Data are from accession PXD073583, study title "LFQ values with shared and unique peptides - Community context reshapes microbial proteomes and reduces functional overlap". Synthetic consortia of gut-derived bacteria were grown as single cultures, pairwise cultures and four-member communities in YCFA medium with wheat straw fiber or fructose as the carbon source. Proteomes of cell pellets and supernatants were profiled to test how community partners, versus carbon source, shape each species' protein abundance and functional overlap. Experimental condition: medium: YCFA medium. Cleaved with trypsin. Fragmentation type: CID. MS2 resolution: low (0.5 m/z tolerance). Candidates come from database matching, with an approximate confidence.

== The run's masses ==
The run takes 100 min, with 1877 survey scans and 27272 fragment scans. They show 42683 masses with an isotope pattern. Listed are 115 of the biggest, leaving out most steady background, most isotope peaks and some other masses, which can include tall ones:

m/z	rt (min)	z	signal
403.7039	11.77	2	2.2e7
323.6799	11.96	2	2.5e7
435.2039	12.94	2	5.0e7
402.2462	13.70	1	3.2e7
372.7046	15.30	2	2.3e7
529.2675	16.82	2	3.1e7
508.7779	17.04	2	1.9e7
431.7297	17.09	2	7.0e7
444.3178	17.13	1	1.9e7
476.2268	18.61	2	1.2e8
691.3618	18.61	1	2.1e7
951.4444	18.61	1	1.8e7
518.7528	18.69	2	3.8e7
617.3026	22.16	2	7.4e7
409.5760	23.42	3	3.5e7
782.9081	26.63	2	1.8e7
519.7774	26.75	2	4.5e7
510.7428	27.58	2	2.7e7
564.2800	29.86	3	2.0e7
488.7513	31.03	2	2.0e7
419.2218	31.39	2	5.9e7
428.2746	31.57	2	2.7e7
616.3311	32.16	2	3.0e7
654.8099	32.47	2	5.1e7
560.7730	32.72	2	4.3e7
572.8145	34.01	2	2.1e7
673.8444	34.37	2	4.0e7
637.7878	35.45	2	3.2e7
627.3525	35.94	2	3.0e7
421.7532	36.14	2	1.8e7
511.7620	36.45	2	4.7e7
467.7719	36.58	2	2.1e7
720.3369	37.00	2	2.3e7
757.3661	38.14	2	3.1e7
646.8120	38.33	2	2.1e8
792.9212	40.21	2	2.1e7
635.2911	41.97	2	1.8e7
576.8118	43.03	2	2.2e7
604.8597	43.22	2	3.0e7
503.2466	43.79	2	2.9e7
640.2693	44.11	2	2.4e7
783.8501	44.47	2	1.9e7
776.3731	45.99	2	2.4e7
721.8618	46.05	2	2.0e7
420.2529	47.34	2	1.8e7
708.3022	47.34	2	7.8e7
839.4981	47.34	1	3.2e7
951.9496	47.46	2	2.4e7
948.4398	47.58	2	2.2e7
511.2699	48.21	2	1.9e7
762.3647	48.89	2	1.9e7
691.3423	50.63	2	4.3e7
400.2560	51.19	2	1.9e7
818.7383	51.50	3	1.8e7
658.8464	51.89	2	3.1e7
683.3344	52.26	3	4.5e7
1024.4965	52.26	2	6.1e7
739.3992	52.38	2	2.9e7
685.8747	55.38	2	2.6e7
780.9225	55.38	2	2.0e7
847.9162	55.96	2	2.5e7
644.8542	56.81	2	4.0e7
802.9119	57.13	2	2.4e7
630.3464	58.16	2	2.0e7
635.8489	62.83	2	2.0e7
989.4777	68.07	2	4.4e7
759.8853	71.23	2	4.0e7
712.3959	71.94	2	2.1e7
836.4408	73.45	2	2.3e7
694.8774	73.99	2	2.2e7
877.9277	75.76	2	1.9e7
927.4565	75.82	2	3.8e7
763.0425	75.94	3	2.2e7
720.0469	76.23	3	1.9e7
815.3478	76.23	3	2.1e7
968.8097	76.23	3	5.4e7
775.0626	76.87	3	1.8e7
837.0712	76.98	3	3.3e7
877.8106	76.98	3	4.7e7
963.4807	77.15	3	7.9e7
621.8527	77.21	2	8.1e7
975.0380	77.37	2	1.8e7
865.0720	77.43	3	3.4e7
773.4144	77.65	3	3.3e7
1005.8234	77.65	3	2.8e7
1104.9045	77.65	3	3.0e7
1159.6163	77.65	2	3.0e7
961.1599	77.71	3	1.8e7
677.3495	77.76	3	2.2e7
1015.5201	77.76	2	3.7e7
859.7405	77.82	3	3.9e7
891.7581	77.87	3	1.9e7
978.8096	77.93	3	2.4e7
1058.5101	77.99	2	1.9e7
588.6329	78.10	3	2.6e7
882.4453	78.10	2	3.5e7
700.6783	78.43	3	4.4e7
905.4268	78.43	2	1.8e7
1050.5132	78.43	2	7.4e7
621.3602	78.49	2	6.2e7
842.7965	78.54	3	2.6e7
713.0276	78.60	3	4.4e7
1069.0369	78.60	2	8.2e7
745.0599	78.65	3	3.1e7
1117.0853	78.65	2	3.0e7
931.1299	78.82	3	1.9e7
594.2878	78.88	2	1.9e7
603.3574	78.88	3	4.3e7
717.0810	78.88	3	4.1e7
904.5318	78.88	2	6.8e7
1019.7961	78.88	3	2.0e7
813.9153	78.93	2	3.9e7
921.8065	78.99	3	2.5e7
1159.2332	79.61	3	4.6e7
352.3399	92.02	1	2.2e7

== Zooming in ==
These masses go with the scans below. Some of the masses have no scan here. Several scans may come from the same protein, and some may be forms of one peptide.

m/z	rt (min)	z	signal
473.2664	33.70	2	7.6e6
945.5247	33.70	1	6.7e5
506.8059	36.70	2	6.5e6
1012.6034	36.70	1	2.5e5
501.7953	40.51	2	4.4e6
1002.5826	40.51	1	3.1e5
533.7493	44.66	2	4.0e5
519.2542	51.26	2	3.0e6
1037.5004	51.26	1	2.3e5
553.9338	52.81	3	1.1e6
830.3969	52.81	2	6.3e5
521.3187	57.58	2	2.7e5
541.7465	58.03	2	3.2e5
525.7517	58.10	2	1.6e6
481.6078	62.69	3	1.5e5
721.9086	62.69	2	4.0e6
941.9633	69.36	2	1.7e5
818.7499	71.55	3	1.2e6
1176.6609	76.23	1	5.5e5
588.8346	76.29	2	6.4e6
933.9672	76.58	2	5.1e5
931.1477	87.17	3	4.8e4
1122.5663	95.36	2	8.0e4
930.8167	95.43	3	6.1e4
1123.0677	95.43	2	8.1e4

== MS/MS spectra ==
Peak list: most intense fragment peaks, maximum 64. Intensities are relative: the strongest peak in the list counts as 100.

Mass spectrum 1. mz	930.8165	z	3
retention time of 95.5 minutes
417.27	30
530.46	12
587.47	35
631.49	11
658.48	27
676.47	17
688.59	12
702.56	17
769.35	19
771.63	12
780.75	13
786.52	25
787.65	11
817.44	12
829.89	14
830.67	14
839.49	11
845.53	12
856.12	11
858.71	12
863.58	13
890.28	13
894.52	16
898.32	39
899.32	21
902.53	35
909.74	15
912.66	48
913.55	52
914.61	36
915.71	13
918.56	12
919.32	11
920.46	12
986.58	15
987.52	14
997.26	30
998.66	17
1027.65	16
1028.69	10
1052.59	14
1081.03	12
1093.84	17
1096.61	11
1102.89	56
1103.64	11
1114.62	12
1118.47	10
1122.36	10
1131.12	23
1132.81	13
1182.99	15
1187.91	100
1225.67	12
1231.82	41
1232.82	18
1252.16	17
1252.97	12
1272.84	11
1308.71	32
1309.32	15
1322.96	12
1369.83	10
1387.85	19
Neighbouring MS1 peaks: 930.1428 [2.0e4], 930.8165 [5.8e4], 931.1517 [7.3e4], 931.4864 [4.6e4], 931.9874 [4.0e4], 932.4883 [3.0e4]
Matches:
1) TVLIENEFGEVGVDGGFLQQAGIEIR, secure
Protein: Cobalamin synthesis protein cobW C-terminal domain-containing protein (SAMN02745229_00430, A0A1M5SXG7, Butyrivibrio fibrisolvens)
Ions assigned: y3 at 417.27; y4 at 530.46; y5 at 587.47; y6 at 658.48; y13++ at 702.56; b15-H2O++ or y15-H2O++ at 771.63; y15++ or b15++ at 780.75; y7 at 786.52; y7 isotope at 787.65; y17++ at 894.52; y8 at 914.61; y8 isotope at 915.71; a8 at 918.56; b9-NH3 at 986.58; y9 at 1027.65; y9 isotope at 1028.69; b21-H2O++ at 1093.84; b21++ at 1102.89; b10-H2O at 1114.62; y21++ at 1118.47; b22-H2O++ at 1122.36; b22++ at 1131.12; y22++ at 1182.99; b23++ at 1187.91; y11 at 1231.82; y11 isotope at 1232.82; b24++ at 1252.16; b25++ at 1308.71; b13-H2O at 1369.83; b13 at 1387.85

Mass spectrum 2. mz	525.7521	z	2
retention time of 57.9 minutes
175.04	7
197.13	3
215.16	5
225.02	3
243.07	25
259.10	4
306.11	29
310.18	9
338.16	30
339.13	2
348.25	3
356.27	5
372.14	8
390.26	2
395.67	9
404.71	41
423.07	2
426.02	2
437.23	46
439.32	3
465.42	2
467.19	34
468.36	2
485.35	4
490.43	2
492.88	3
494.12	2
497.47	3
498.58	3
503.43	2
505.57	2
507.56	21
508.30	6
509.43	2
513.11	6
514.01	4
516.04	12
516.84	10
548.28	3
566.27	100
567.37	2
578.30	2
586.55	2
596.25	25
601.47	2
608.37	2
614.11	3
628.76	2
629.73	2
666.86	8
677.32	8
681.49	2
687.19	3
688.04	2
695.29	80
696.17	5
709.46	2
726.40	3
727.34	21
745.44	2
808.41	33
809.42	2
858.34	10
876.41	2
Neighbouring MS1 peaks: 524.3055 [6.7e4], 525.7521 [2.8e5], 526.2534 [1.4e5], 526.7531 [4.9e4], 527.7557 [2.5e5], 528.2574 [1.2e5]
Matches:
1) ELLEEMMR, secure
Protein: Cobalamin synthesis protein cobW C-terminal domain-containing protein (SAMN02745229_00430, A0A1M5SXG7, Butyrivibrio fibrisolvens)
Ions assigned: y1 at 175.04; a2 at 215.16; b2 at 243.07; y2 at 306.11; b3-H2O at 338.16; y5++ at 348.25; b3 at 356.27; y6-H2O++ at 395.67; y6++ at 404.71; y3 at 437.23; b4-H2O at 467.19; b4-H2O isotope at 468.36; b4 at 485.35; y4-H2O at 548.28; y4 at 566.27; y4 isotope at 567.37; b5-H2O at 596.25; y5-H2O at 677.32; y5 at 695.29; y5 isotope at 696.17; b6-H2O at 727.34; b6 at 745.44; y6 at 808.41; y6 isotope at 809.42; b7-H2O at 858.34; b7 at 876.41

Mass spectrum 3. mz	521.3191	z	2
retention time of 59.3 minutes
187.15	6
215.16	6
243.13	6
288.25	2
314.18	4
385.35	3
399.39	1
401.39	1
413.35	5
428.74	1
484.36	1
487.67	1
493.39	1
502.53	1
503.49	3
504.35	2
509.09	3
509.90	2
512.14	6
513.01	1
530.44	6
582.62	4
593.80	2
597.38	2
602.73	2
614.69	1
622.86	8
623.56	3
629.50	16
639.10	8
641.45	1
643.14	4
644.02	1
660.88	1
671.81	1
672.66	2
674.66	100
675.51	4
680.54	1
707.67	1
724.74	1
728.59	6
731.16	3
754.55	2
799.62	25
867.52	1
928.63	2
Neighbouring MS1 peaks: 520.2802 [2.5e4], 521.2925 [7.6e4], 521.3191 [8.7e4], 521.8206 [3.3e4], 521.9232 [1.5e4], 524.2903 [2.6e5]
Matches:
1) IEAVVELIR, secure
Protein: Cobalamin synthesis protein cobW C-terminal domain-containing protein (SAMN02745229_00430, A0A1M5SXG7, Butyrivibrio fibrisolvens)
Ions assigned: a2 at 215.16; b2 at 243.13; b3 at 314.18; a4 at 385.35; y3 at 401.39; b4 at 413.35; y4 at 530.44; b6-H2O at 623.56; y5 at 629.50; b6 at 641.45; y6 at 728.59; b7 at 754.55; y7 at 799.62

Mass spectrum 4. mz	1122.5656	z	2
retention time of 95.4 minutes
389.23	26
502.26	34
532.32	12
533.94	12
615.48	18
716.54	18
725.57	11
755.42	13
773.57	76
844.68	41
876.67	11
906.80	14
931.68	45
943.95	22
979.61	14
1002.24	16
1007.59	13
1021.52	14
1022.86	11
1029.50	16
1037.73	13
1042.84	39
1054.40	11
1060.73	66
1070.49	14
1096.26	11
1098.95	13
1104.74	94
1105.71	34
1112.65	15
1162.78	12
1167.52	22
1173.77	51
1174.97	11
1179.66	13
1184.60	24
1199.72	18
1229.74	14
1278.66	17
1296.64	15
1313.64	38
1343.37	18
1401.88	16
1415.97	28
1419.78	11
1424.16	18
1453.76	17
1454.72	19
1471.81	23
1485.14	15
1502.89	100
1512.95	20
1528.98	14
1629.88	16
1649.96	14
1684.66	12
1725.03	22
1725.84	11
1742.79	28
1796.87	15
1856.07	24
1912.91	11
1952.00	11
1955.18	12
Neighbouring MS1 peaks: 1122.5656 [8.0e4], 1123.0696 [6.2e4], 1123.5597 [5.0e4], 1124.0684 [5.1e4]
Matches:
1) NFGEFFSNQIESAGTIILTR, secure
Protein: Cobalamin synthesis protein cobW C-terminal domain-containing protein (SAMN02745229_00430, A0A1M5SXG7, Butyrivibrio fibrisolvens)
Ions assigned: y3 at 389.23; y4 at 502.26; y5 at 615.48; y6 at 716.54; y7 at 773.57; y8 at 844.68; y9 at 931.68; b9-NH3 at 1054.40; y10 at 1060.73; b10-NH3 at 1167.52; y11 at 1173.77; b10 at 1184.60; b11-NH3 at 1296.64; b11 at 1313.64; y13 at 1415.97; b13-H2O at 1453.76; b13-NH3 at 1454.72; b13 at 1471.81; y14 at 1502.89; b14 at 1528.98; b15 at 1629.88; y15 at 1649.96; b16 at 1742.79; y16 at 1796.87; b17 at 1856.07; b18-NH3 at 1952.00

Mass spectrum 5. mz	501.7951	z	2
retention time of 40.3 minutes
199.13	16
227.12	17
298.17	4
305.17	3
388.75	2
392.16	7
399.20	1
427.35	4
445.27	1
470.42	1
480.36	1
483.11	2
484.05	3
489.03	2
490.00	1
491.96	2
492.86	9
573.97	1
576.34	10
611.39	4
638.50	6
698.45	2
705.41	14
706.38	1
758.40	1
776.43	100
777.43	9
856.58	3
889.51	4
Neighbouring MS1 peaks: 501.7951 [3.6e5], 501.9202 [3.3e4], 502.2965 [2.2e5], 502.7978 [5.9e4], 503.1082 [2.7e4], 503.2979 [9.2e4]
Matches:
1) LLAEALSGTK, secure
Protein: Cobalamin synthesis protein cobW C-terminal domain-containing protein (SAMN02745229_00430, A0A1M5SXG7, Butyrivibrio fibrisolvens)
Ions assigned: a2 at 199.13; b2 at 227.12; b3 at 298.17; y3 at 305.17; y8++ at 388.75; y4 at 392.16; b4 at 427.35; p-H2O++ at 492.86; y6 at 576.34; b6 at 611.39; b7 at 698.45; y7 at 705.41; y7 isotope at 706.38; y8-H2O at 758.40; y8 at 776.43; y8 isotope at 777.43; b9 at 856.58; y9 at 889.51

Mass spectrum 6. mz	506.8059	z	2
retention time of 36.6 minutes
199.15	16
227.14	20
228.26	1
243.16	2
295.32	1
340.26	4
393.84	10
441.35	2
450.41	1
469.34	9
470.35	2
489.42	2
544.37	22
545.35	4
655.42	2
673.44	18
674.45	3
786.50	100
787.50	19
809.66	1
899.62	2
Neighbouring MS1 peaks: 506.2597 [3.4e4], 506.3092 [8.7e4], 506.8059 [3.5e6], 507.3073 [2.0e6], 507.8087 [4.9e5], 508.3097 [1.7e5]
Matches:
1) IIIEPSGVGK, secure
Protein: Cobalamin synthesis protein cobW C-terminal domain-containing protein (SAMN02745229_00430, A0A1M5SXG7, Butyrivibrio fibrisolvens)
Ions assigned: a2 at 199.15; b2 at 227.14; b3 at 340.26; y8++ at 393.84; b4 at 469.34; b4 isotope at 470.35; y6 at 544.37; y6 isotope at 545.35; y7-H2O at 655.42; y7 at 673.44; y7 isotope at 674.45; y8 at 786.50; y8 isotope at 787.50; y9 at 899.62

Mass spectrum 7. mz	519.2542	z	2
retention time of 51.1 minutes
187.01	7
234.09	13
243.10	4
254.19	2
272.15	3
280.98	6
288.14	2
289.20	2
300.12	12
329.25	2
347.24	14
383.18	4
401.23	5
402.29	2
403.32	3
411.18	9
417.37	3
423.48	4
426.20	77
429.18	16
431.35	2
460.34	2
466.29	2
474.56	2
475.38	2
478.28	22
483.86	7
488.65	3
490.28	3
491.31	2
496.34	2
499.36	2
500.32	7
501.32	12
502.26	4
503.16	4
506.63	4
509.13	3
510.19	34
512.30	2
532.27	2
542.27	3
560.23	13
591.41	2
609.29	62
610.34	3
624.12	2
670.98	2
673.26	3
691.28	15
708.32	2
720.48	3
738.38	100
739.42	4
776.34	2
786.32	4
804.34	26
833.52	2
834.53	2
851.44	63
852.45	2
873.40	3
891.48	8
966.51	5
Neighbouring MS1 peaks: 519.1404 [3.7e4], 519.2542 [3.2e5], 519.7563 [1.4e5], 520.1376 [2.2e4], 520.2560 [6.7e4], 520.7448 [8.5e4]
Matches:
1) ADIEMMLSK, secure
Protein: Cobalamin synthesis protein cobW C-terminal domain-containing protein (SAMN02745229_00430, A0A1M5SXG7, Butyrivibrio fibrisolvens)
Ions assigned: b2 at 187.01; y2 at 234.09; a3 at 272.15; b3 at 300.12; y3 at 347.24; a4 at 401.23; b4-H2O at 411.18; y7++ at 426.20; b4 at 429.18; y4 at 478.28; y8++ at 483.86; p-H2O++ at 510.19; b5-H2O at 542.27; b5 at 560.23; y5 at 609.29; y5 isotope at 610.34; b6-H2O at 673.26; b6 at 691.28; y6 at 738.38; y6 isotope at 739.42; b7-H2O at 786.32; b7 at 804.34; y7 at 851.44; y7 isotope at 852.45; b8-H2O at 873.40; b8 at 891.48; y8 at 966.51

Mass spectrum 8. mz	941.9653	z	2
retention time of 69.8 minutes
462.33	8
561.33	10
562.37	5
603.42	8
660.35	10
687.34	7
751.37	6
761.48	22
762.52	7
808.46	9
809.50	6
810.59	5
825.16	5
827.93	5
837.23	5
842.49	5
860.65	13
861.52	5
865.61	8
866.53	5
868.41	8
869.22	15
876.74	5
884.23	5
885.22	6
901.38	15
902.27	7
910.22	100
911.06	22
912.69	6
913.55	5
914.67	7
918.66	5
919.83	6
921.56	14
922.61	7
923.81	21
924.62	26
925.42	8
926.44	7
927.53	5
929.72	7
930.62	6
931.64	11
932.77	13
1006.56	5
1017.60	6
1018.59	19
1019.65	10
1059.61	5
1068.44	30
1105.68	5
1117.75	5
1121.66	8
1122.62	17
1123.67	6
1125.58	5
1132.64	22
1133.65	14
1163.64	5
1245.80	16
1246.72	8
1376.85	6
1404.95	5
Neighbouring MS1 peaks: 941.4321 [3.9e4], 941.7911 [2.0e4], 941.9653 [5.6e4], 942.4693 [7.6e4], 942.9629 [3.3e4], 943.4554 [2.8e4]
Matches:
1) FPDM[+15.9949]MLNSAVTVVDVTK, favoured
2) FPDMM[+15.9949]LNSAVTVVDVTK, outside chance
Same sequence; the site is what is uncertain.
Protein: Cobalamin synthesis protein cobW C-terminal domain-containing protein (SAMN02745229_00430, A0A1M5SXG7, Butyrivibrio fibrisolvens)
Ions assigned, taking the likeliest candidate: y4 at 462.33; y5 at 561.33; y6 at 660.35; b6 at 751.37; y7 at 761.48; y8-H2O at 842.49; y8 at 860.65; y8 isotope at 861.52; b7 at 865.61; b7 isotope at 866.53; y16++ at 868.41; y9-NH3 at 914.67; y9 at 931.64; b9-NH3 at 1006.56; y10 at 1018.59; y10 isotope at 1019.65; b10-NH3 at 1105.68; b10 at 1122.62; b10 isotope at 1123.67; y11 at 1132.64; y11 isotope at 1133.65; y12 at 1245.80; y12 isotope at 1246.72; y13 at 1376.85

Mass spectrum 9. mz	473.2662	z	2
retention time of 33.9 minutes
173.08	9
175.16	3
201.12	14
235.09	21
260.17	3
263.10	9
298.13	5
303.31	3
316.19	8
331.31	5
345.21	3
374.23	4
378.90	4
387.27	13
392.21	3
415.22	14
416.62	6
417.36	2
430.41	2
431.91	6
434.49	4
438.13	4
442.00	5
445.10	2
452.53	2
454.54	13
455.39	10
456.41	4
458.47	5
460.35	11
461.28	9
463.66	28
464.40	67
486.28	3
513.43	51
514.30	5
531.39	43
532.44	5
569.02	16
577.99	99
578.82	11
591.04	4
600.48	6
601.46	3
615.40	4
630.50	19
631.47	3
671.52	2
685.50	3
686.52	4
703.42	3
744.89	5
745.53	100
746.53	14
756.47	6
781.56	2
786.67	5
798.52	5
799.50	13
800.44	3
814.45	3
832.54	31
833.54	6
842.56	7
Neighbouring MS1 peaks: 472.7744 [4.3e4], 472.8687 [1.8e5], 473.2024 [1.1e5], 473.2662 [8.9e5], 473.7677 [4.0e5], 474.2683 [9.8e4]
Matches:
1) LSDVAEAIK, secure
Protein: Cobalamin synthesis protein cobW C-terminal domain-containing protein (SAMN02745229_00430, A0A1M5SXG7, Butyrivibrio fibrisolvens)
Ions assigned: a2 at 173.08; b2 at 201.12; y2 at 260.17; b3-H2O at 298.13; b3 at 316.19; y3 at 331.31; a4 at 387.27; b4 at 415.22; y4 at 460.35; p-H2O++ at 464.40; b5 at 486.28; y5 at 531.39; y5 isotope at 532.44; b6 at 615.40; y6 at 630.50; y6 isotope at 631.47; b7 at 686.52; y7 at 745.53; y7 isotope at 746.53; b8-H2O at 781.56; b8 at 799.50; b8 isotope at 800.44; y8-H2O at 814.45; y8 at 832.54; y8 isotope at 833.54

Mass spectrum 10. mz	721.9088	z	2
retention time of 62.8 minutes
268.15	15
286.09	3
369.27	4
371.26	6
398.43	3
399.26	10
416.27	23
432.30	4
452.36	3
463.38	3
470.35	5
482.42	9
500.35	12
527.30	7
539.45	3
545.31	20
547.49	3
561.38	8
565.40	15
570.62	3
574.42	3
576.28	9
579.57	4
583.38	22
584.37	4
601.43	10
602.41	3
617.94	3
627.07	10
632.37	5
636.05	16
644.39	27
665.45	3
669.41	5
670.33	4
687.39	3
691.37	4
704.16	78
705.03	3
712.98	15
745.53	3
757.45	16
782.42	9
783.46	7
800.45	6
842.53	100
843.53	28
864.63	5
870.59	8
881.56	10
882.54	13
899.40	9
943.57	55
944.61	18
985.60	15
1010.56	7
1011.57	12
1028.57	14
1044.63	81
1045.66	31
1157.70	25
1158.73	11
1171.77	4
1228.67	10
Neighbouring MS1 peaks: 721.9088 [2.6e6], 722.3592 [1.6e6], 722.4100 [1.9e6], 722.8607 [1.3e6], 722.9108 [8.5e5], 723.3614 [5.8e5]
Matches:
1) ATIITTPLAELDGK, secure
Protein: Cobalamin synthesis protein cobW C-terminal domain-containing protein (SAMN02745229_00430, A0A1M5SXG7, Butyrivibrio fibrisolvens)
Ions assigned: b3-H2O at 268.15; b3 at 286.09; a4 at 371.26; b4 at 399.26; y4 at 432.30; b5-H2O at 482.42; b5 at 500.35; y5 at 561.38; y11++ at 579.57; b6-H2O at 583.38; b6 at 601.43; b6 isotope at 602.41; y12-H2O++ at 627.07; y6 at 632.37; y12++ at 636.05; p-H2O++ at 712.98; y7 at 745.53; y8 at 842.53; y8 isotope at 843.53; b9-H2O at 864.63; b9 at 882.54; y9 at 943.57; y9 isotope at 944.61; b10 at 1011.57; y10 at 1044.63; y10 isotope at 1045.66; y11 at 1157.70; y11 isotope at 1158.73

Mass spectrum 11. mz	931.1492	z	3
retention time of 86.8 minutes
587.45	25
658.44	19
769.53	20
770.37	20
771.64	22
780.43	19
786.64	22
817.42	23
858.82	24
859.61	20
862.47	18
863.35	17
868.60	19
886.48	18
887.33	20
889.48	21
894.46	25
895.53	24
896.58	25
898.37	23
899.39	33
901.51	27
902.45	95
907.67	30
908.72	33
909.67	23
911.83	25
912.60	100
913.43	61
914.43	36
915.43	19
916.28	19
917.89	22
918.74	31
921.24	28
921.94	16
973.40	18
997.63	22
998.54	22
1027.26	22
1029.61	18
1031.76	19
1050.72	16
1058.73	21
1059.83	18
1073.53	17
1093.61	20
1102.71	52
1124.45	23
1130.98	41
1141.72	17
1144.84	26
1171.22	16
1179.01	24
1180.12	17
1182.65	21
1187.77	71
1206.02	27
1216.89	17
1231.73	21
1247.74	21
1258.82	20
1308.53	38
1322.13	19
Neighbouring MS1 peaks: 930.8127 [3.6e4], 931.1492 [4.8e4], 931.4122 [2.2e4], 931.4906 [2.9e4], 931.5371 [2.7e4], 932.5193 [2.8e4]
Matches:
1) TVLIENEFGEVGVDGGFLQQAGIEIR as its M+1 isotope, probable
Protein: Cobalamin synthesis protein cobW C-terminal domain-containing protein (SAMN02745229_00430, A0A1M5SXG7, Butyrivibrio fibrisolvens)
Ions assigned: y5 at 587.45; y6 at 658.44; y15++ or b15++ at 780.43; y7 at 786.64; y17++ at 894.46; b21++ at 1102.71; b22++ at 1130.98; y22++ at 1182.65; b23++ at 1187.77; y11 or b11 at 1231.73; b25++ at 1308.53

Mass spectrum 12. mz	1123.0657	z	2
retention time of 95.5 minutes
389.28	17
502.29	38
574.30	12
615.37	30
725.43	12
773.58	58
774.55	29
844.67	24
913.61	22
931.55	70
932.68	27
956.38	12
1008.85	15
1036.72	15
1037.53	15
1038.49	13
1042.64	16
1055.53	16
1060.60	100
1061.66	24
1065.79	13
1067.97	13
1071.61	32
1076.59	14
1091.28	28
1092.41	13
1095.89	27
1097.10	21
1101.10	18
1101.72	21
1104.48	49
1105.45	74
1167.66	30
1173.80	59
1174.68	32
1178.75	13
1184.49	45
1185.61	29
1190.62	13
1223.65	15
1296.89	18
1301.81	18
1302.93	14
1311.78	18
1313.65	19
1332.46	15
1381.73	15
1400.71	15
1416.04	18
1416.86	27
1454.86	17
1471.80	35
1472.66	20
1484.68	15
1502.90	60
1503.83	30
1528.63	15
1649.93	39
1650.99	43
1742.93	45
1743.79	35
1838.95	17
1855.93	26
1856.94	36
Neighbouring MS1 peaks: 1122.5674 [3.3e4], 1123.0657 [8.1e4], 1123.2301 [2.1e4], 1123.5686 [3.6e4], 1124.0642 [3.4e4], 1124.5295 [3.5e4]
Matches:
1) NFGEFFSNQIESAGTIILTR as its M+1 isotope, secure
Protein: Cobalamin synthesis protein cobW C-terminal domain-containing protein (SAMN02745229_00430, A0A1M5SXG7, Butyrivibrio fibrisolvens)
Ions assigned: y3 at 389.28; y4 at 502.29; y5 at 615.37; b6-NH3 at 725.43; y7 at 773.58; y7 isotope at 774.55; y8 at 844.67; y9-H2O at 913.61; y9 at 931.55; y9 isotope at 932.68; y10-H2O at 1042.64; y10 at 1060.60; y10 isotope at 1061.66; y19++ at 1065.79; b9 at 1071.61; y11 at 1173.80; y11 isotope at 1174.68; b10 at 1184.49; b10 isotope at 1185.61; y12 at 1301.81; y12 isotope at 1302.93; b11 at 1313.65; b12 at 1400.71; y13 at 1416.04; b13 at 1471.80; b13 isotope at 1472.66; y14 at 1502.90; y14 isotope at 1503.83; b14 at 1528.63; y15 at 1649.93; y15 isotope at 1650.99; b16 at 1742.93; b16 isotope at 1743.79; b17-NH3 at 1838.95; b17 at 1855.93; b17 isotope at 1856.94

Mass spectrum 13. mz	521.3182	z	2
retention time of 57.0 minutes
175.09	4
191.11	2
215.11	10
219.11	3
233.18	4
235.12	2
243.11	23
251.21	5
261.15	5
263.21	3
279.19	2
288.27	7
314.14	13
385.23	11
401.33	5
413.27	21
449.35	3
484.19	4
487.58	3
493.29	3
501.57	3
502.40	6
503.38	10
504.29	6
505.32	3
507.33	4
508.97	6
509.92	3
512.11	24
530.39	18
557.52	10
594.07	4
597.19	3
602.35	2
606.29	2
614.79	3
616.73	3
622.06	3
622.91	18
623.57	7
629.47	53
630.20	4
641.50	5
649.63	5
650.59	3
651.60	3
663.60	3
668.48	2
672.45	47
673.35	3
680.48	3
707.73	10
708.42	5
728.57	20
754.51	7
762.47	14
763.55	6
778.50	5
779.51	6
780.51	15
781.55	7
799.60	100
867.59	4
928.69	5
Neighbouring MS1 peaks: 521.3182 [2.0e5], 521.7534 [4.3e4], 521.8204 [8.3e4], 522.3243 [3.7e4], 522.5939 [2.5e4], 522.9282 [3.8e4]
The same precursor as scan 3, but 2 min earlier. Shared peaks include scan 3's b4, b6, b7, y3, y4, y5, y6 and y7.
Matches:
1) IEAVVELIR, secure
Protein: Cobalamin synthesis protein cobW C-terminal domain-containing protein (SAMN02745229_00430, A0A1M5SXG7, Butyrivibrio fibrisolvens)
Ions assigned: y1 at 175.09; a2 at 215.11; b2 at 243.11; y2 at 288.27; b3 at 314.14; y3 at 401.33; b4 at 413.27; y4 at 530.39; y5 at 629.47; b6 at 641.50; y6 at 728.57; b7 at 754.51; y7 at 799.60; b8 at 867.59; y8 at 928.69

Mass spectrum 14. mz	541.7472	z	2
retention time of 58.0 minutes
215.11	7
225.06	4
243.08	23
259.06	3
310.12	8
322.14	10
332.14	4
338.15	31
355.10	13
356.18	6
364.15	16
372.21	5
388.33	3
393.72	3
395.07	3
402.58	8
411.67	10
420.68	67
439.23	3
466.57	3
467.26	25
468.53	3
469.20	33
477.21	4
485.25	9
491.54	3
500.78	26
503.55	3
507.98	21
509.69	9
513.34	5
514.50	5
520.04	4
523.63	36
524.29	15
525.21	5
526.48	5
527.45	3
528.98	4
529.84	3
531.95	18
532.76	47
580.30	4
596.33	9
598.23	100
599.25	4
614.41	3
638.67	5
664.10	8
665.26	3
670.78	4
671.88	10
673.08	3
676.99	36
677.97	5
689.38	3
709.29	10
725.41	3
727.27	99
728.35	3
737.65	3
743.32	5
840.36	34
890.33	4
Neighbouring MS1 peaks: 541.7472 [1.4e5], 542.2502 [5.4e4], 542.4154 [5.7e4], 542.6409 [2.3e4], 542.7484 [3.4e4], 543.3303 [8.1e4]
Compared with scan 2, the neutral mass is about 31.99 Da heavier. Recurring here: that scan's b2 and b4. Moved by the same mass, divided by the ion's charge: that scan's y3 to 469.20, y4 to 598.23, y5 to 727.27, y5++ to 364.15, y6 to 840.36.
Matches:
1) ELLEEM[+15.9949]M[+15.9949]R, secure
Protein: Cobalamin synthesis protein cobW C-terminal domain-containing protein (SAMN02745229_00430, A0A1M5SXG7, Butyrivibrio fibrisolvens)
Ions assigned: a2 at 215.11; b2-H2O at 225.06; b2 at 243.08; y2 at 322.14; b3-H2O at 338.15; y5-H2O++ at 355.10; y5++ at 364.15; y6-H2O++ at 411.67; y6++ at 420.68; b4-H2O at 467.26; y3 at 469.20; y7++ at 477.21; b4 at 485.25; p-H2O++ at 532.76; y4-H2O at 580.30; b5-H2O at 596.33; y4 at 598.23; y4 isotope at 599.25; b5 at 614.41; y5-H2O at 709.29; y5 at 727.27; y5 isotope at 728.35; b6-H2O at 743.32; y6 at 840.36; b7-H2O at 890.33

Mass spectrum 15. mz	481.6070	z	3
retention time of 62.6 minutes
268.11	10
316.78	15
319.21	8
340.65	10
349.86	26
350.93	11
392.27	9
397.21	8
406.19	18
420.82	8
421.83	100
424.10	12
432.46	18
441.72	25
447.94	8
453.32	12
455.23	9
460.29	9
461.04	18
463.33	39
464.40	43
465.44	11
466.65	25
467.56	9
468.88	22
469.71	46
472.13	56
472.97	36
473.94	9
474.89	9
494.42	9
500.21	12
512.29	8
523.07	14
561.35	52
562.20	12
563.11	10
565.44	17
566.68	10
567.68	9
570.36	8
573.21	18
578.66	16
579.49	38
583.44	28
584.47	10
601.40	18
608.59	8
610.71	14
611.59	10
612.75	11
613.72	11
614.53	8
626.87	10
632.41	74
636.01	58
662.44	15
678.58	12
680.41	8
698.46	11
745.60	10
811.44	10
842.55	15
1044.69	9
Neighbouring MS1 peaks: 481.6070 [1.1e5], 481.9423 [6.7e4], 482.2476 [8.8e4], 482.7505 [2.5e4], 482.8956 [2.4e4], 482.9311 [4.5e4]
The same neutral mass as scan 10, at another charge and at about the same time. Shared peaks include that scan's y4, y5, y6, y7, y8, y10, y11++ and y12++.
Matches:
1) ATIITTPLAELDGK, secure
Protein: Cobalamin synthesis protein cobW C-terminal domain-containing protein (SAMN02745229_00430, A0A1M5SXG7, Butyrivibrio fibrisolvens)
Ions assigned: y6++ at 316.78; y3 at 319.21; b7++ at 349.86; b8-H2O++ at 397.21; y8++ at 421.83; y4 at 432.46; y9-H2O++ at 463.33; y9++ at 472.13; y10++ at 523.07; y5 at 561.35; y5 isotope at 562.20; y11-H2O++ at 570.36; y11++ at 579.49; b6-H2O at 583.44; b6-H2O isotope at 584.47; b6 at 601.40; y6 at 632.41; y12++ at 636.01; b7 at 698.46; y7 at 745.60; y8 at 842.55; y10 at 1044.69

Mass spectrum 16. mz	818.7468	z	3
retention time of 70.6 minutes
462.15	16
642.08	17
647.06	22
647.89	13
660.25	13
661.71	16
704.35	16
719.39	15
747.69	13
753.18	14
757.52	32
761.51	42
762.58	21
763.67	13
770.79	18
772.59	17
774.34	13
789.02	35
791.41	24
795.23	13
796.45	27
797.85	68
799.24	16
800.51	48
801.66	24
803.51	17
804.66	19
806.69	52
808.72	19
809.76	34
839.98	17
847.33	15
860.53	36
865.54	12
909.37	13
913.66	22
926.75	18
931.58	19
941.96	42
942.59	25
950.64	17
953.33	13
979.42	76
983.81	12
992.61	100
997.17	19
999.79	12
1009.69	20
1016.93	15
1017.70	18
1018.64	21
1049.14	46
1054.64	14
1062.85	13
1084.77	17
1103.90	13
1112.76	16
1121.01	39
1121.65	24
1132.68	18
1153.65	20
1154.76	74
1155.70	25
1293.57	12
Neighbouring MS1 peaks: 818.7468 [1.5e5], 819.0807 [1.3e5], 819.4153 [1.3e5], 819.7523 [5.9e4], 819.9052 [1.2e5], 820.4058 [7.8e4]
Matches:
1) NVTEKFPDMM[+15.9949]LNSAVTVVDVTK, uncertain
2) NVTEKFPDM[+15.9949]MLNSAVTVVDVTK, uncertain
Same sequence; the site is what is uncertain.
Protein: Cobalamin synthesis protein cobW C-terminal domain-containing protein (SAMN02745229_00430, A0A1M5SXG7, Butyrivibrio fibrisolvens)
Ions assigned, taking the likeliest candidate: y4 at 462.15; y6 at 660.25; b11++ at 661.71; b6 at 719.39; y7 at 761.51; b14-H2O++ at 789.02; b14++ at 797.85; b15++ at 847.33; y8 at 860.53; y9 or b8 at 931.58; y17++ at 941.96; b18++ or y18-H2O++ at 997.17; y10 at 1018.64; b19++ at 1054.64; y20++ at 1121.01; y11 at 1132.68; b21++ at 1154.76

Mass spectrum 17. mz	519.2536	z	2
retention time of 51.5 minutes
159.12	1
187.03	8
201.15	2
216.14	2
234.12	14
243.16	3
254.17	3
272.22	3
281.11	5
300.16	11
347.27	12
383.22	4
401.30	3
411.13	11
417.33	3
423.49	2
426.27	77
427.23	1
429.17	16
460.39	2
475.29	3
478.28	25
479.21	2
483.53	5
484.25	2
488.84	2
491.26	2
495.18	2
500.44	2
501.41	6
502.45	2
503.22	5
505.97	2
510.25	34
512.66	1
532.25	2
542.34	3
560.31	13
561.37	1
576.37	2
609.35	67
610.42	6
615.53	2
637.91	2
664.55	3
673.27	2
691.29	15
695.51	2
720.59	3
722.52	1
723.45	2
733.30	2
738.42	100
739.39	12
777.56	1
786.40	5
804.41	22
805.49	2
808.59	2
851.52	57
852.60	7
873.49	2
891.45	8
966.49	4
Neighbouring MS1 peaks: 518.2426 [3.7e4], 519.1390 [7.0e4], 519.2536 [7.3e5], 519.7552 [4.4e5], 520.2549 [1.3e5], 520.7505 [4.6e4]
Same precursor as scan 7 and at about the same time. The peaks in common include that scan's y2, y3, y4, y5, y6, y7, y7++ and y8.
Matches:
1) ADIEMMLSK, secure
Protein: Cobalamin synthesis protein cobW C-terminal domain-containing protein (SAMN02745229_00430, A0A1M5SXG7, Butyrivibrio fibrisolvens)
Ions assigned: b2 at 187.03; y2 at 234.12; a3 at 272.22; b3 at 300.16; y3 at 347.27; a4 at 401.30; b4-H2O at 411.13; y7++ at 426.27; b4 at 429.17; y4 at 478.28; y4 isotope at 479.21; p-H2O++ at 510.25; a5 at 532.25; b5-H2O at 542.34; b5 at 560.31; b5 isotope at 561.37; y5 at 609.35; y5 isotope at 610.42; b6-H2O at 673.27; b6 at 691.29; y6 at 738.42; y6 isotope at 739.39; b7-H2O at 786.40; b7 at 804.41; b7 isotope at 805.49; y7 at 851.52; y7 isotope at 852.60; b8 at 891.45; y8 at 966.49

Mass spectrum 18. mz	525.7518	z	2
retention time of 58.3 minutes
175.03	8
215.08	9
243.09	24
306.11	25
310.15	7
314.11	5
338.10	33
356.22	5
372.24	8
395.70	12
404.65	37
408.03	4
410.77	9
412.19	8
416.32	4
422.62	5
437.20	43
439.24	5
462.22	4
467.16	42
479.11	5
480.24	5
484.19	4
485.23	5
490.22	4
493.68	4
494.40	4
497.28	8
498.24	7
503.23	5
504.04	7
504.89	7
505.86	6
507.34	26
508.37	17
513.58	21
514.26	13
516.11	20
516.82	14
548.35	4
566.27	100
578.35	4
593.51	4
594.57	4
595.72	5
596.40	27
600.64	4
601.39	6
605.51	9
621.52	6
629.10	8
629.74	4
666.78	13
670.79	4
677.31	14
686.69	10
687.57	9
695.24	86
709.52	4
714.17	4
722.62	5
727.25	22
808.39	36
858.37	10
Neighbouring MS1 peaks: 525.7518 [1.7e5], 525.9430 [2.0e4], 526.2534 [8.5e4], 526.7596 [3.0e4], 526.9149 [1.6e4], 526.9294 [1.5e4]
The same precursor as scan 2 and at about the same time. The peaks in common include scan 2's b4, y1, y2, y3, y4, y5, y6 and y6++.
Matches:
1) ELLEEMMR, secure
Protein: Cobalamin synthesis protein cobW C-terminal domain-containing protein (SAMN02745229_00430, A0A1M5SXG7, Butyrivibrio fibrisolvens)
Ions assigned: y1 at 175.03; a2 at 215.08; b2 at 243.09; y2 at 306.11; b3-H2O at 338.10; b3 at 356.22; y6-H2O++ at 395.70; y6++ at 404.65; y3 at 437.20; b4-H2O at 467.16; b4 at 485.23; p-H2O++ at 516.82; y4 at 566.27; y5-H2O at 677.31; y5 at 695.24; b6-H2O at 727.25; y6 at 808.39; b7-H2O at 858.37

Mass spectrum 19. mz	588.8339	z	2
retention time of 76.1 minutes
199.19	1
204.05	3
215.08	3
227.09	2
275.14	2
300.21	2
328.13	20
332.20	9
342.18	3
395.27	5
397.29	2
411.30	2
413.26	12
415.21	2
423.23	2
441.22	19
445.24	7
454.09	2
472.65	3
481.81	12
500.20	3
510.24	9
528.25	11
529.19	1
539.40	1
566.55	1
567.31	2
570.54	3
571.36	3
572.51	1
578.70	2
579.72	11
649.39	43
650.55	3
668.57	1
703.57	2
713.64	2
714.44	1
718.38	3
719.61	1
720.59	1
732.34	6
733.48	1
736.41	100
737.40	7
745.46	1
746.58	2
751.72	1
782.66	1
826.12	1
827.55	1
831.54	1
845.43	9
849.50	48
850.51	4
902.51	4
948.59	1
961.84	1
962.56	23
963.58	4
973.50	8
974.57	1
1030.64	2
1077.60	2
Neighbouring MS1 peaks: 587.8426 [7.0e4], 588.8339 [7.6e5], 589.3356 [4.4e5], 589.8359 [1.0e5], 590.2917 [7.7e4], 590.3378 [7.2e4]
Matches:
1) VDIISGFLGAGK, secure
Protein: Cobalamin synthesis protein cobW C-terminal domain-containing protein (SAMN02745229_00430, A0A1M5SXG7, Butyrivibrio fibrisolvens)
Ions assigned: y2 at 204.05; b2 at 215.08; y3 at 275.14; a3 at 300.21; b3 at 328.13; y4 at 332.20; a4 at 413.26; b4 at 441.22; y5 at 445.24; y10++ at 481.81; a5 at 500.20; b5-H2O at 510.24; b5 at 528.25; b5 isotope at 529.19; p-H2O++ at 579.72; y7 at 649.39; y7 isotope at 650.55; y8-H2O at 718.38; b7 at 732.34; b7 isotope at 733.48; y8 at 736.41; y8 isotope at 737.40; b8 at 845.43; y9 at 849.50; y9 isotope at 850.51; b9 at 902.51; y10 at 962.56; y10 isotope at 963.58; b10 at 973.50; b10 isotope at 974.57; b11 at 1030.64; y11 at 1077.60

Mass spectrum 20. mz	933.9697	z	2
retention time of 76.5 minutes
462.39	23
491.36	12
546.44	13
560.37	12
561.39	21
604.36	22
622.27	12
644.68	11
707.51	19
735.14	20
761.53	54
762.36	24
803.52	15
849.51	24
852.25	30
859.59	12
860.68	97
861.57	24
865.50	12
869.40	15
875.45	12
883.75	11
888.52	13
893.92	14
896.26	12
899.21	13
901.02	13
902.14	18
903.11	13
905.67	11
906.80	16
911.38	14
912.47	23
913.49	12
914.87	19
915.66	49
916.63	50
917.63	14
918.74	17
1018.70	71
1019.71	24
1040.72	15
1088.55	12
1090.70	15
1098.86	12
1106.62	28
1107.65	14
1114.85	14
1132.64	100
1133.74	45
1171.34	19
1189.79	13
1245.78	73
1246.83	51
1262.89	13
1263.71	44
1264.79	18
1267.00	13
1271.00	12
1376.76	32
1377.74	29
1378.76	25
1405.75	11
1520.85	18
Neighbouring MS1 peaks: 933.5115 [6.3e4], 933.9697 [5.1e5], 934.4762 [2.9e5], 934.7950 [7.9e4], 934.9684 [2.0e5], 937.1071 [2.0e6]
Matches:
1) FPDMMLNSAVTVVDVTK, secure
Protein: Cobalamin synthesis protein cobW C-terminal domain-containing protein (SAMN02745229_00430, A0A1M5SXG7, Butyrivibrio fibrisolvens)
Ions assigned: y4 at 462.39; b4 at 491.36; y5 at 561.39; b5-H2O at 604.36; b5 at 622.27; y7 at 761.53; y7 isotope at 762.36; b7 at 849.51; y8 at 860.68; y8 isotope at 861.57; y10 at 1018.70; y10 isotope at 1019.71; b10-H2O at 1088.55; b10 at 1106.62; b10 isotope at 1107.65; y11 at 1132.64; y11 isotope at 1133.74; y12 at 1245.78; y12 isotope at 1246.83; y13 at 1376.76; y13 isotope at 1377.74; b13 at 1405.75; b14 at 1520.85

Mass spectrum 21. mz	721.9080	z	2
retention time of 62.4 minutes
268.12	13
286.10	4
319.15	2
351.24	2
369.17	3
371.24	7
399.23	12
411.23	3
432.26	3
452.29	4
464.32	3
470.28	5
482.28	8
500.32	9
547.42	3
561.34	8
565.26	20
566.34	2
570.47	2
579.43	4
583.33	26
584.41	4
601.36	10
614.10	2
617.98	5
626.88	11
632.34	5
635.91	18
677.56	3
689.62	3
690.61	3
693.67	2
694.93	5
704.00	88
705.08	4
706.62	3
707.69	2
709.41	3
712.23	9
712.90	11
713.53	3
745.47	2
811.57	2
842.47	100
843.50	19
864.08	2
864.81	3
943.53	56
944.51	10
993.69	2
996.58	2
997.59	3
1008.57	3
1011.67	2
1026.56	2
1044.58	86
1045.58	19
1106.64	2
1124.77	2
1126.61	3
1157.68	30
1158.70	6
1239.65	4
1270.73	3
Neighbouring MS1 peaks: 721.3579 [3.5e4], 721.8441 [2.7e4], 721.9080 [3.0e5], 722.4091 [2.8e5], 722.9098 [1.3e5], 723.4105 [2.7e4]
The same precursor as scan 10 and at about the same time. Shared peaks include that scan's y6, y7, y8, y9, y10, y11, y11++ and y12++.
Matches:
1) ATIITTPLAELDGK, secure
Protein: Cobalamin synthesis protein cobW C-terminal domain-containing protein (SAMN02745229_00430, A0A1M5SXG7, Butyrivibrio fibrisolvens)
Ions assigned: b3-H2O at 268.12; b3 at 286.10; y3 at 319.15; a4 at 371.24; b4 at 399.23; y4 at 432.26; b5-H2O at 482.28; b5 at 500.32; y5 at 561.34; y11++ at 579.43; b6-H2O at 583.33; b6-H2O isotope at 584.41; b6 at 601.36; y12-H2O++ at 626.88; y6 at 632.34; y12++ at 635.91; p-H2O++ at 712.90; y7 at 745.47; b8 at 811.57; y8 at 842.47; y8 isotope at 843.50; y9 at 943.53; y9 isotope at 944.51; b10 at 1011.67; y10-H2O at 1026.56; y10 at 1044.58; y10 isotope at 1045.58; b11-H2O at 1106.64; b11 at 1124.77; y11 at 1157.68; y11 isotope at 1158.70; b12 at 1239.65; y12 at 1270.73

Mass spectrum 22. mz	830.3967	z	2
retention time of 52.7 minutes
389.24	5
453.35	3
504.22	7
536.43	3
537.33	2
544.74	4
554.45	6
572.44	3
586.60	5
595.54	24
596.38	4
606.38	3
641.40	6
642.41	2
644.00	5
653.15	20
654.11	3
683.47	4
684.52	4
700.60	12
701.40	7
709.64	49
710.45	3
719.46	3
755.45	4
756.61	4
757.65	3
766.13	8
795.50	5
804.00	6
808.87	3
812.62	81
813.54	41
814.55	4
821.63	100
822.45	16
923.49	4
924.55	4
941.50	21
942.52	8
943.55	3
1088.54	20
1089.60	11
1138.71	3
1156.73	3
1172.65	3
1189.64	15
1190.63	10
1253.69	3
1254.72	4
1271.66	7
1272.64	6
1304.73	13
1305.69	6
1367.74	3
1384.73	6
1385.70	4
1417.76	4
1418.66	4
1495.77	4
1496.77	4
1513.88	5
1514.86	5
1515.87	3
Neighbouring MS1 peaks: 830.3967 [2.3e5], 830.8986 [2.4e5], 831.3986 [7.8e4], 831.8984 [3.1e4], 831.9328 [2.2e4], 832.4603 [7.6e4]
Matches:
1) EILDTFEGNHDLEK, secure
Protein: Cobalamin synthesis protein cobW C-terminal domain-containing protein (SAMN02745229_00430, A0A1M5SXG7, Butyrivibrio fibrisolvens)
Ions assigned: y3 at 389.24; b4-H2O at 453.35; y4 at 504.22; b5-H2O at 554.45; b5 at 572.44; y10++ at 595.54; y5 at 641.40; y5 isotope at 642.41; y11++ at 653.15; y12-H2O++ at 700.60; y12++ at 709.64; b6 at 719.46; y6 at 755.45; y13++ at 766.13; y7-NH3 at 795.50; y7 at 812.62; y7 isotope at 813.54; p-H2O++ at 821.63; y8-H2O at 923.49; y8-NH3 at 924.55; y8 at 941.50; y8 isotope at 942.52; y9 at 1088.54; y9 isotope at 1089.60; b10-H2O at 1138.71; b10 at 1156.73; y10-NH3 at 1172.65; y10 at 1189.64; y10 isotope at 1190.63; b11-H2O at 1253.69; b11 at 1271.66; b11 isotope at 1272.64; y11 at 1304.73; y11 isotope at 1305.69; b12-NH3 at 1367.74; b12 at 1384.73; b12 isotope at 1385.70; y12 at 1417.76; y12 isotope at 1418.66; b13-H2O at 1495.77

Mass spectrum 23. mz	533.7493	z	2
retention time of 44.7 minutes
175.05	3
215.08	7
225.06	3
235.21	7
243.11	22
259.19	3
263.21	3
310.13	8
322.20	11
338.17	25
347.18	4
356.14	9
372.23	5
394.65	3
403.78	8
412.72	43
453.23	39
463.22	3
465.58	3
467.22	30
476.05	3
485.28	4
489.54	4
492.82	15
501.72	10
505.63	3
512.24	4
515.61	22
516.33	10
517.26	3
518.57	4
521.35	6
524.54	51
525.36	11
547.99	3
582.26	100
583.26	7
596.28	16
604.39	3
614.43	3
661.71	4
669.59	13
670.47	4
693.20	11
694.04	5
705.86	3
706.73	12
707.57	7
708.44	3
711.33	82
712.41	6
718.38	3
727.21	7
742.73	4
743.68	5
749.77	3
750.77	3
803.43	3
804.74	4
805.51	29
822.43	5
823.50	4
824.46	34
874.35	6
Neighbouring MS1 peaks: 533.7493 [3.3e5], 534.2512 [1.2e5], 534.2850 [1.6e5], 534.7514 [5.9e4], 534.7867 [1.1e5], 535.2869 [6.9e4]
Relative to scan 14, this peptide measures about 16.00 Da lighter. Recurring here: that scan's b2, b4, b5 and y2. Shifted by that mass, divided by the ion's charge: scan 14's y3 to 453.23, y4 to 582.26, y5 to 711.33, y6 to 824.46, y6++ to 412.72.
Matches:
1) ELLEEMM[+15.9949]R, probable
Protein: Cobalamin synthesis protein cobW C-terminal domain-containing protein (SAMN02745229_00430, A0A1M5SXG7, Butyrivibrio fibrisolvens)
Ions assigned: y1 at 175.05; a2 at 215.08; b2-H2O at 225.06; b2 at 243.11; y2 at 322.20; b3-H2O at 338.17; y5++ or b3 at 356.14; y6-H2O++ at 403.78; y6++ at 412.72; y3 at 453.23; b4-H2O at 467.22; b4 at 485.28; p-H2O++ at 524.54; y4 at 582.26; y4 isotope at 583.26; b5-H2O at 596.28; b5 at 614.43; y5-H2O at 693.20; y5-H2O isotope at 694.04; y5 at 711.33; y5 isotope at 712.41; y6 at 824.46; b7-H2O at 874.35

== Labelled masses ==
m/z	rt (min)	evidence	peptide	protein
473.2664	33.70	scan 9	LSDVAEAIK	Cobalamin synthesis protein cobW C-terminal domain-containing protein (A0A1M5SXG7)
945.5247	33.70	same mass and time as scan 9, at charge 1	LSDVAEAIK	Cobalamin synthesis protein cobW C-terminal domain-containing protein (A0A1M5SXG7)
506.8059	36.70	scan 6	IIIEPSGVGK	Cobalamin synthesis protein cobW C-terminal domain-containing protein (A0A1M5SXG7)
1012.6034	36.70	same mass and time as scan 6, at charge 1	IIIEPSGVGK	Cobalamin synthesis protein cobW C-terminal domain-containing protein (A0A1M5SXG7)
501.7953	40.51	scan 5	LLAEALSGTK	Cobalamin synthesis protein cobW C-terminal domain-containing protein (A0A1M5SXG7)
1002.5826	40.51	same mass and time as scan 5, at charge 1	LLAEALSGTK	Cobalamin synthesis protein cobW C-terminal domain-containing protein (A0A1M5SXG7)
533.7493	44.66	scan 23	ELLEEMM[+15.9949]R	Cobalamin synthesis protein cobW C-terminal domain-containing protein (A0A1M5SXG7)
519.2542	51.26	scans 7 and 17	ADIEMMLSK	Cobalamin synthesis protein cobW C-terminal domain-containing protein (A0A1M5SXG7)
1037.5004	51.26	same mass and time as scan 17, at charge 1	ADIEMMLSK	Cobalamin synthesis protein cobW C-terminal domain-containing protein (A0A1M5SXG7)
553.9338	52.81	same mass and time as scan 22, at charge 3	EILDTFEGNHDLEK	Cobalamin synthesis protein cobW C-terminal domain-containing protein (A0A1M5SXG7)
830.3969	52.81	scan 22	EILDTFEGNHDLEK	Cobalamin synthesis protein cobW C-terminal domain-containing protein (A0A1M5SXG7)
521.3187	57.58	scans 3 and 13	IEAVVELIR	Cobalamin synthesis protein cobW C-terminal domain-containing protein (A0A1M5SXG7)
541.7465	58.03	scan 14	ELLEEM[+15.9949]M[+15.9949]R	Cobalamin synthesis protein cobW C-terminal domain-containing protein (A0A1M5SXG7)
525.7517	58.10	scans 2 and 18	ELLEEMMR	Cobalamin synthesis protein cobW C-terminal domain-containing protein (A0A1M5SXG7)
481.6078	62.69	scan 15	ATIITTPLAELDGK	Cobalamin synthesis protein cobW C-terminal domain-containing protein (A0A1M5SXG7)
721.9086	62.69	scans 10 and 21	ATIITTPLAELDGK	Cobalamin synthesis protein cobW C-terminal domain-containing protein (A0A1M5SXG7)
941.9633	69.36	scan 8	FPDM[+15.9949]MLNSAVTVVDVTK (site uncertain)	Cobalamin synthesis protein cobW C-terminal domain-containing protein (A0A1M5SXG7)
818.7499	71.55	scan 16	NVTEKFPDMM[+15.9949]LNSAVTVVDVTK (site uncertain)	Cobalamin synthesis protein cobW C-terminal domain-containing protein (A0A1M5SXG7)
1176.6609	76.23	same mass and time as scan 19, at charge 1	VDIISGFLGAGK	Cobalamin synthesis protein cobW C-terminal domain-containing protein (A0A1M5SXG7)
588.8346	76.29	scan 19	VDIISGFLGAGK	Cobalamin synthesis protein cobW C-terminal domain-containing protein (A0A1M5SXG7)
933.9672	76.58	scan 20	FPDMMLNSAVTVVDVTK	Cobalamin synthesis protein cobW C-terminal domain-containing protein (A0A1M5SXG7)
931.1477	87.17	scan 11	TVLIENEFGEVGVDGGFLQQAGIEIR as its M+1 isotope	Cobalamin synthesis protein cobW C-terminal domain-containing protein (A0A1M5SXG7)
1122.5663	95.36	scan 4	NFGEFFSNQIESAGTIILTR	Cobalamin synthesis protein cobW C-terminal domain-containing protein (A0A1M5SXG7)
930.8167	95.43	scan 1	TVLIENEFGEVGVDGGFLQQAGIEIR	Cobalamin synthesis protein cobW C-terminal domain-containing protein (A0A1M5SXG7)
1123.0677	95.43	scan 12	NFGEFFSNQIESAGTIILTR as its M+1 isotope	Cobalamin synthesis protein cobW C-terminal domain-containing protein (A0A1M5SXG7)

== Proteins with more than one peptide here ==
- Scans 1, 2, 3, 4, 5, 6, 7, 8, 9, 10, 11, 12, 13, 14, 15, 16, 17, 18, 19, 20, 21, 22 and 23: 13 peptides of Cobalamin synthesis protein cobW C-terminal domain-containing protein (SAMN02745229_00430, A0A1M5SXG7, Butyrivibrio fibrisolvens). These scans cover residues 4-15, 22-57, 88-128, 135-154, 163-171, 177-212 and 375-383 of its 449 residues.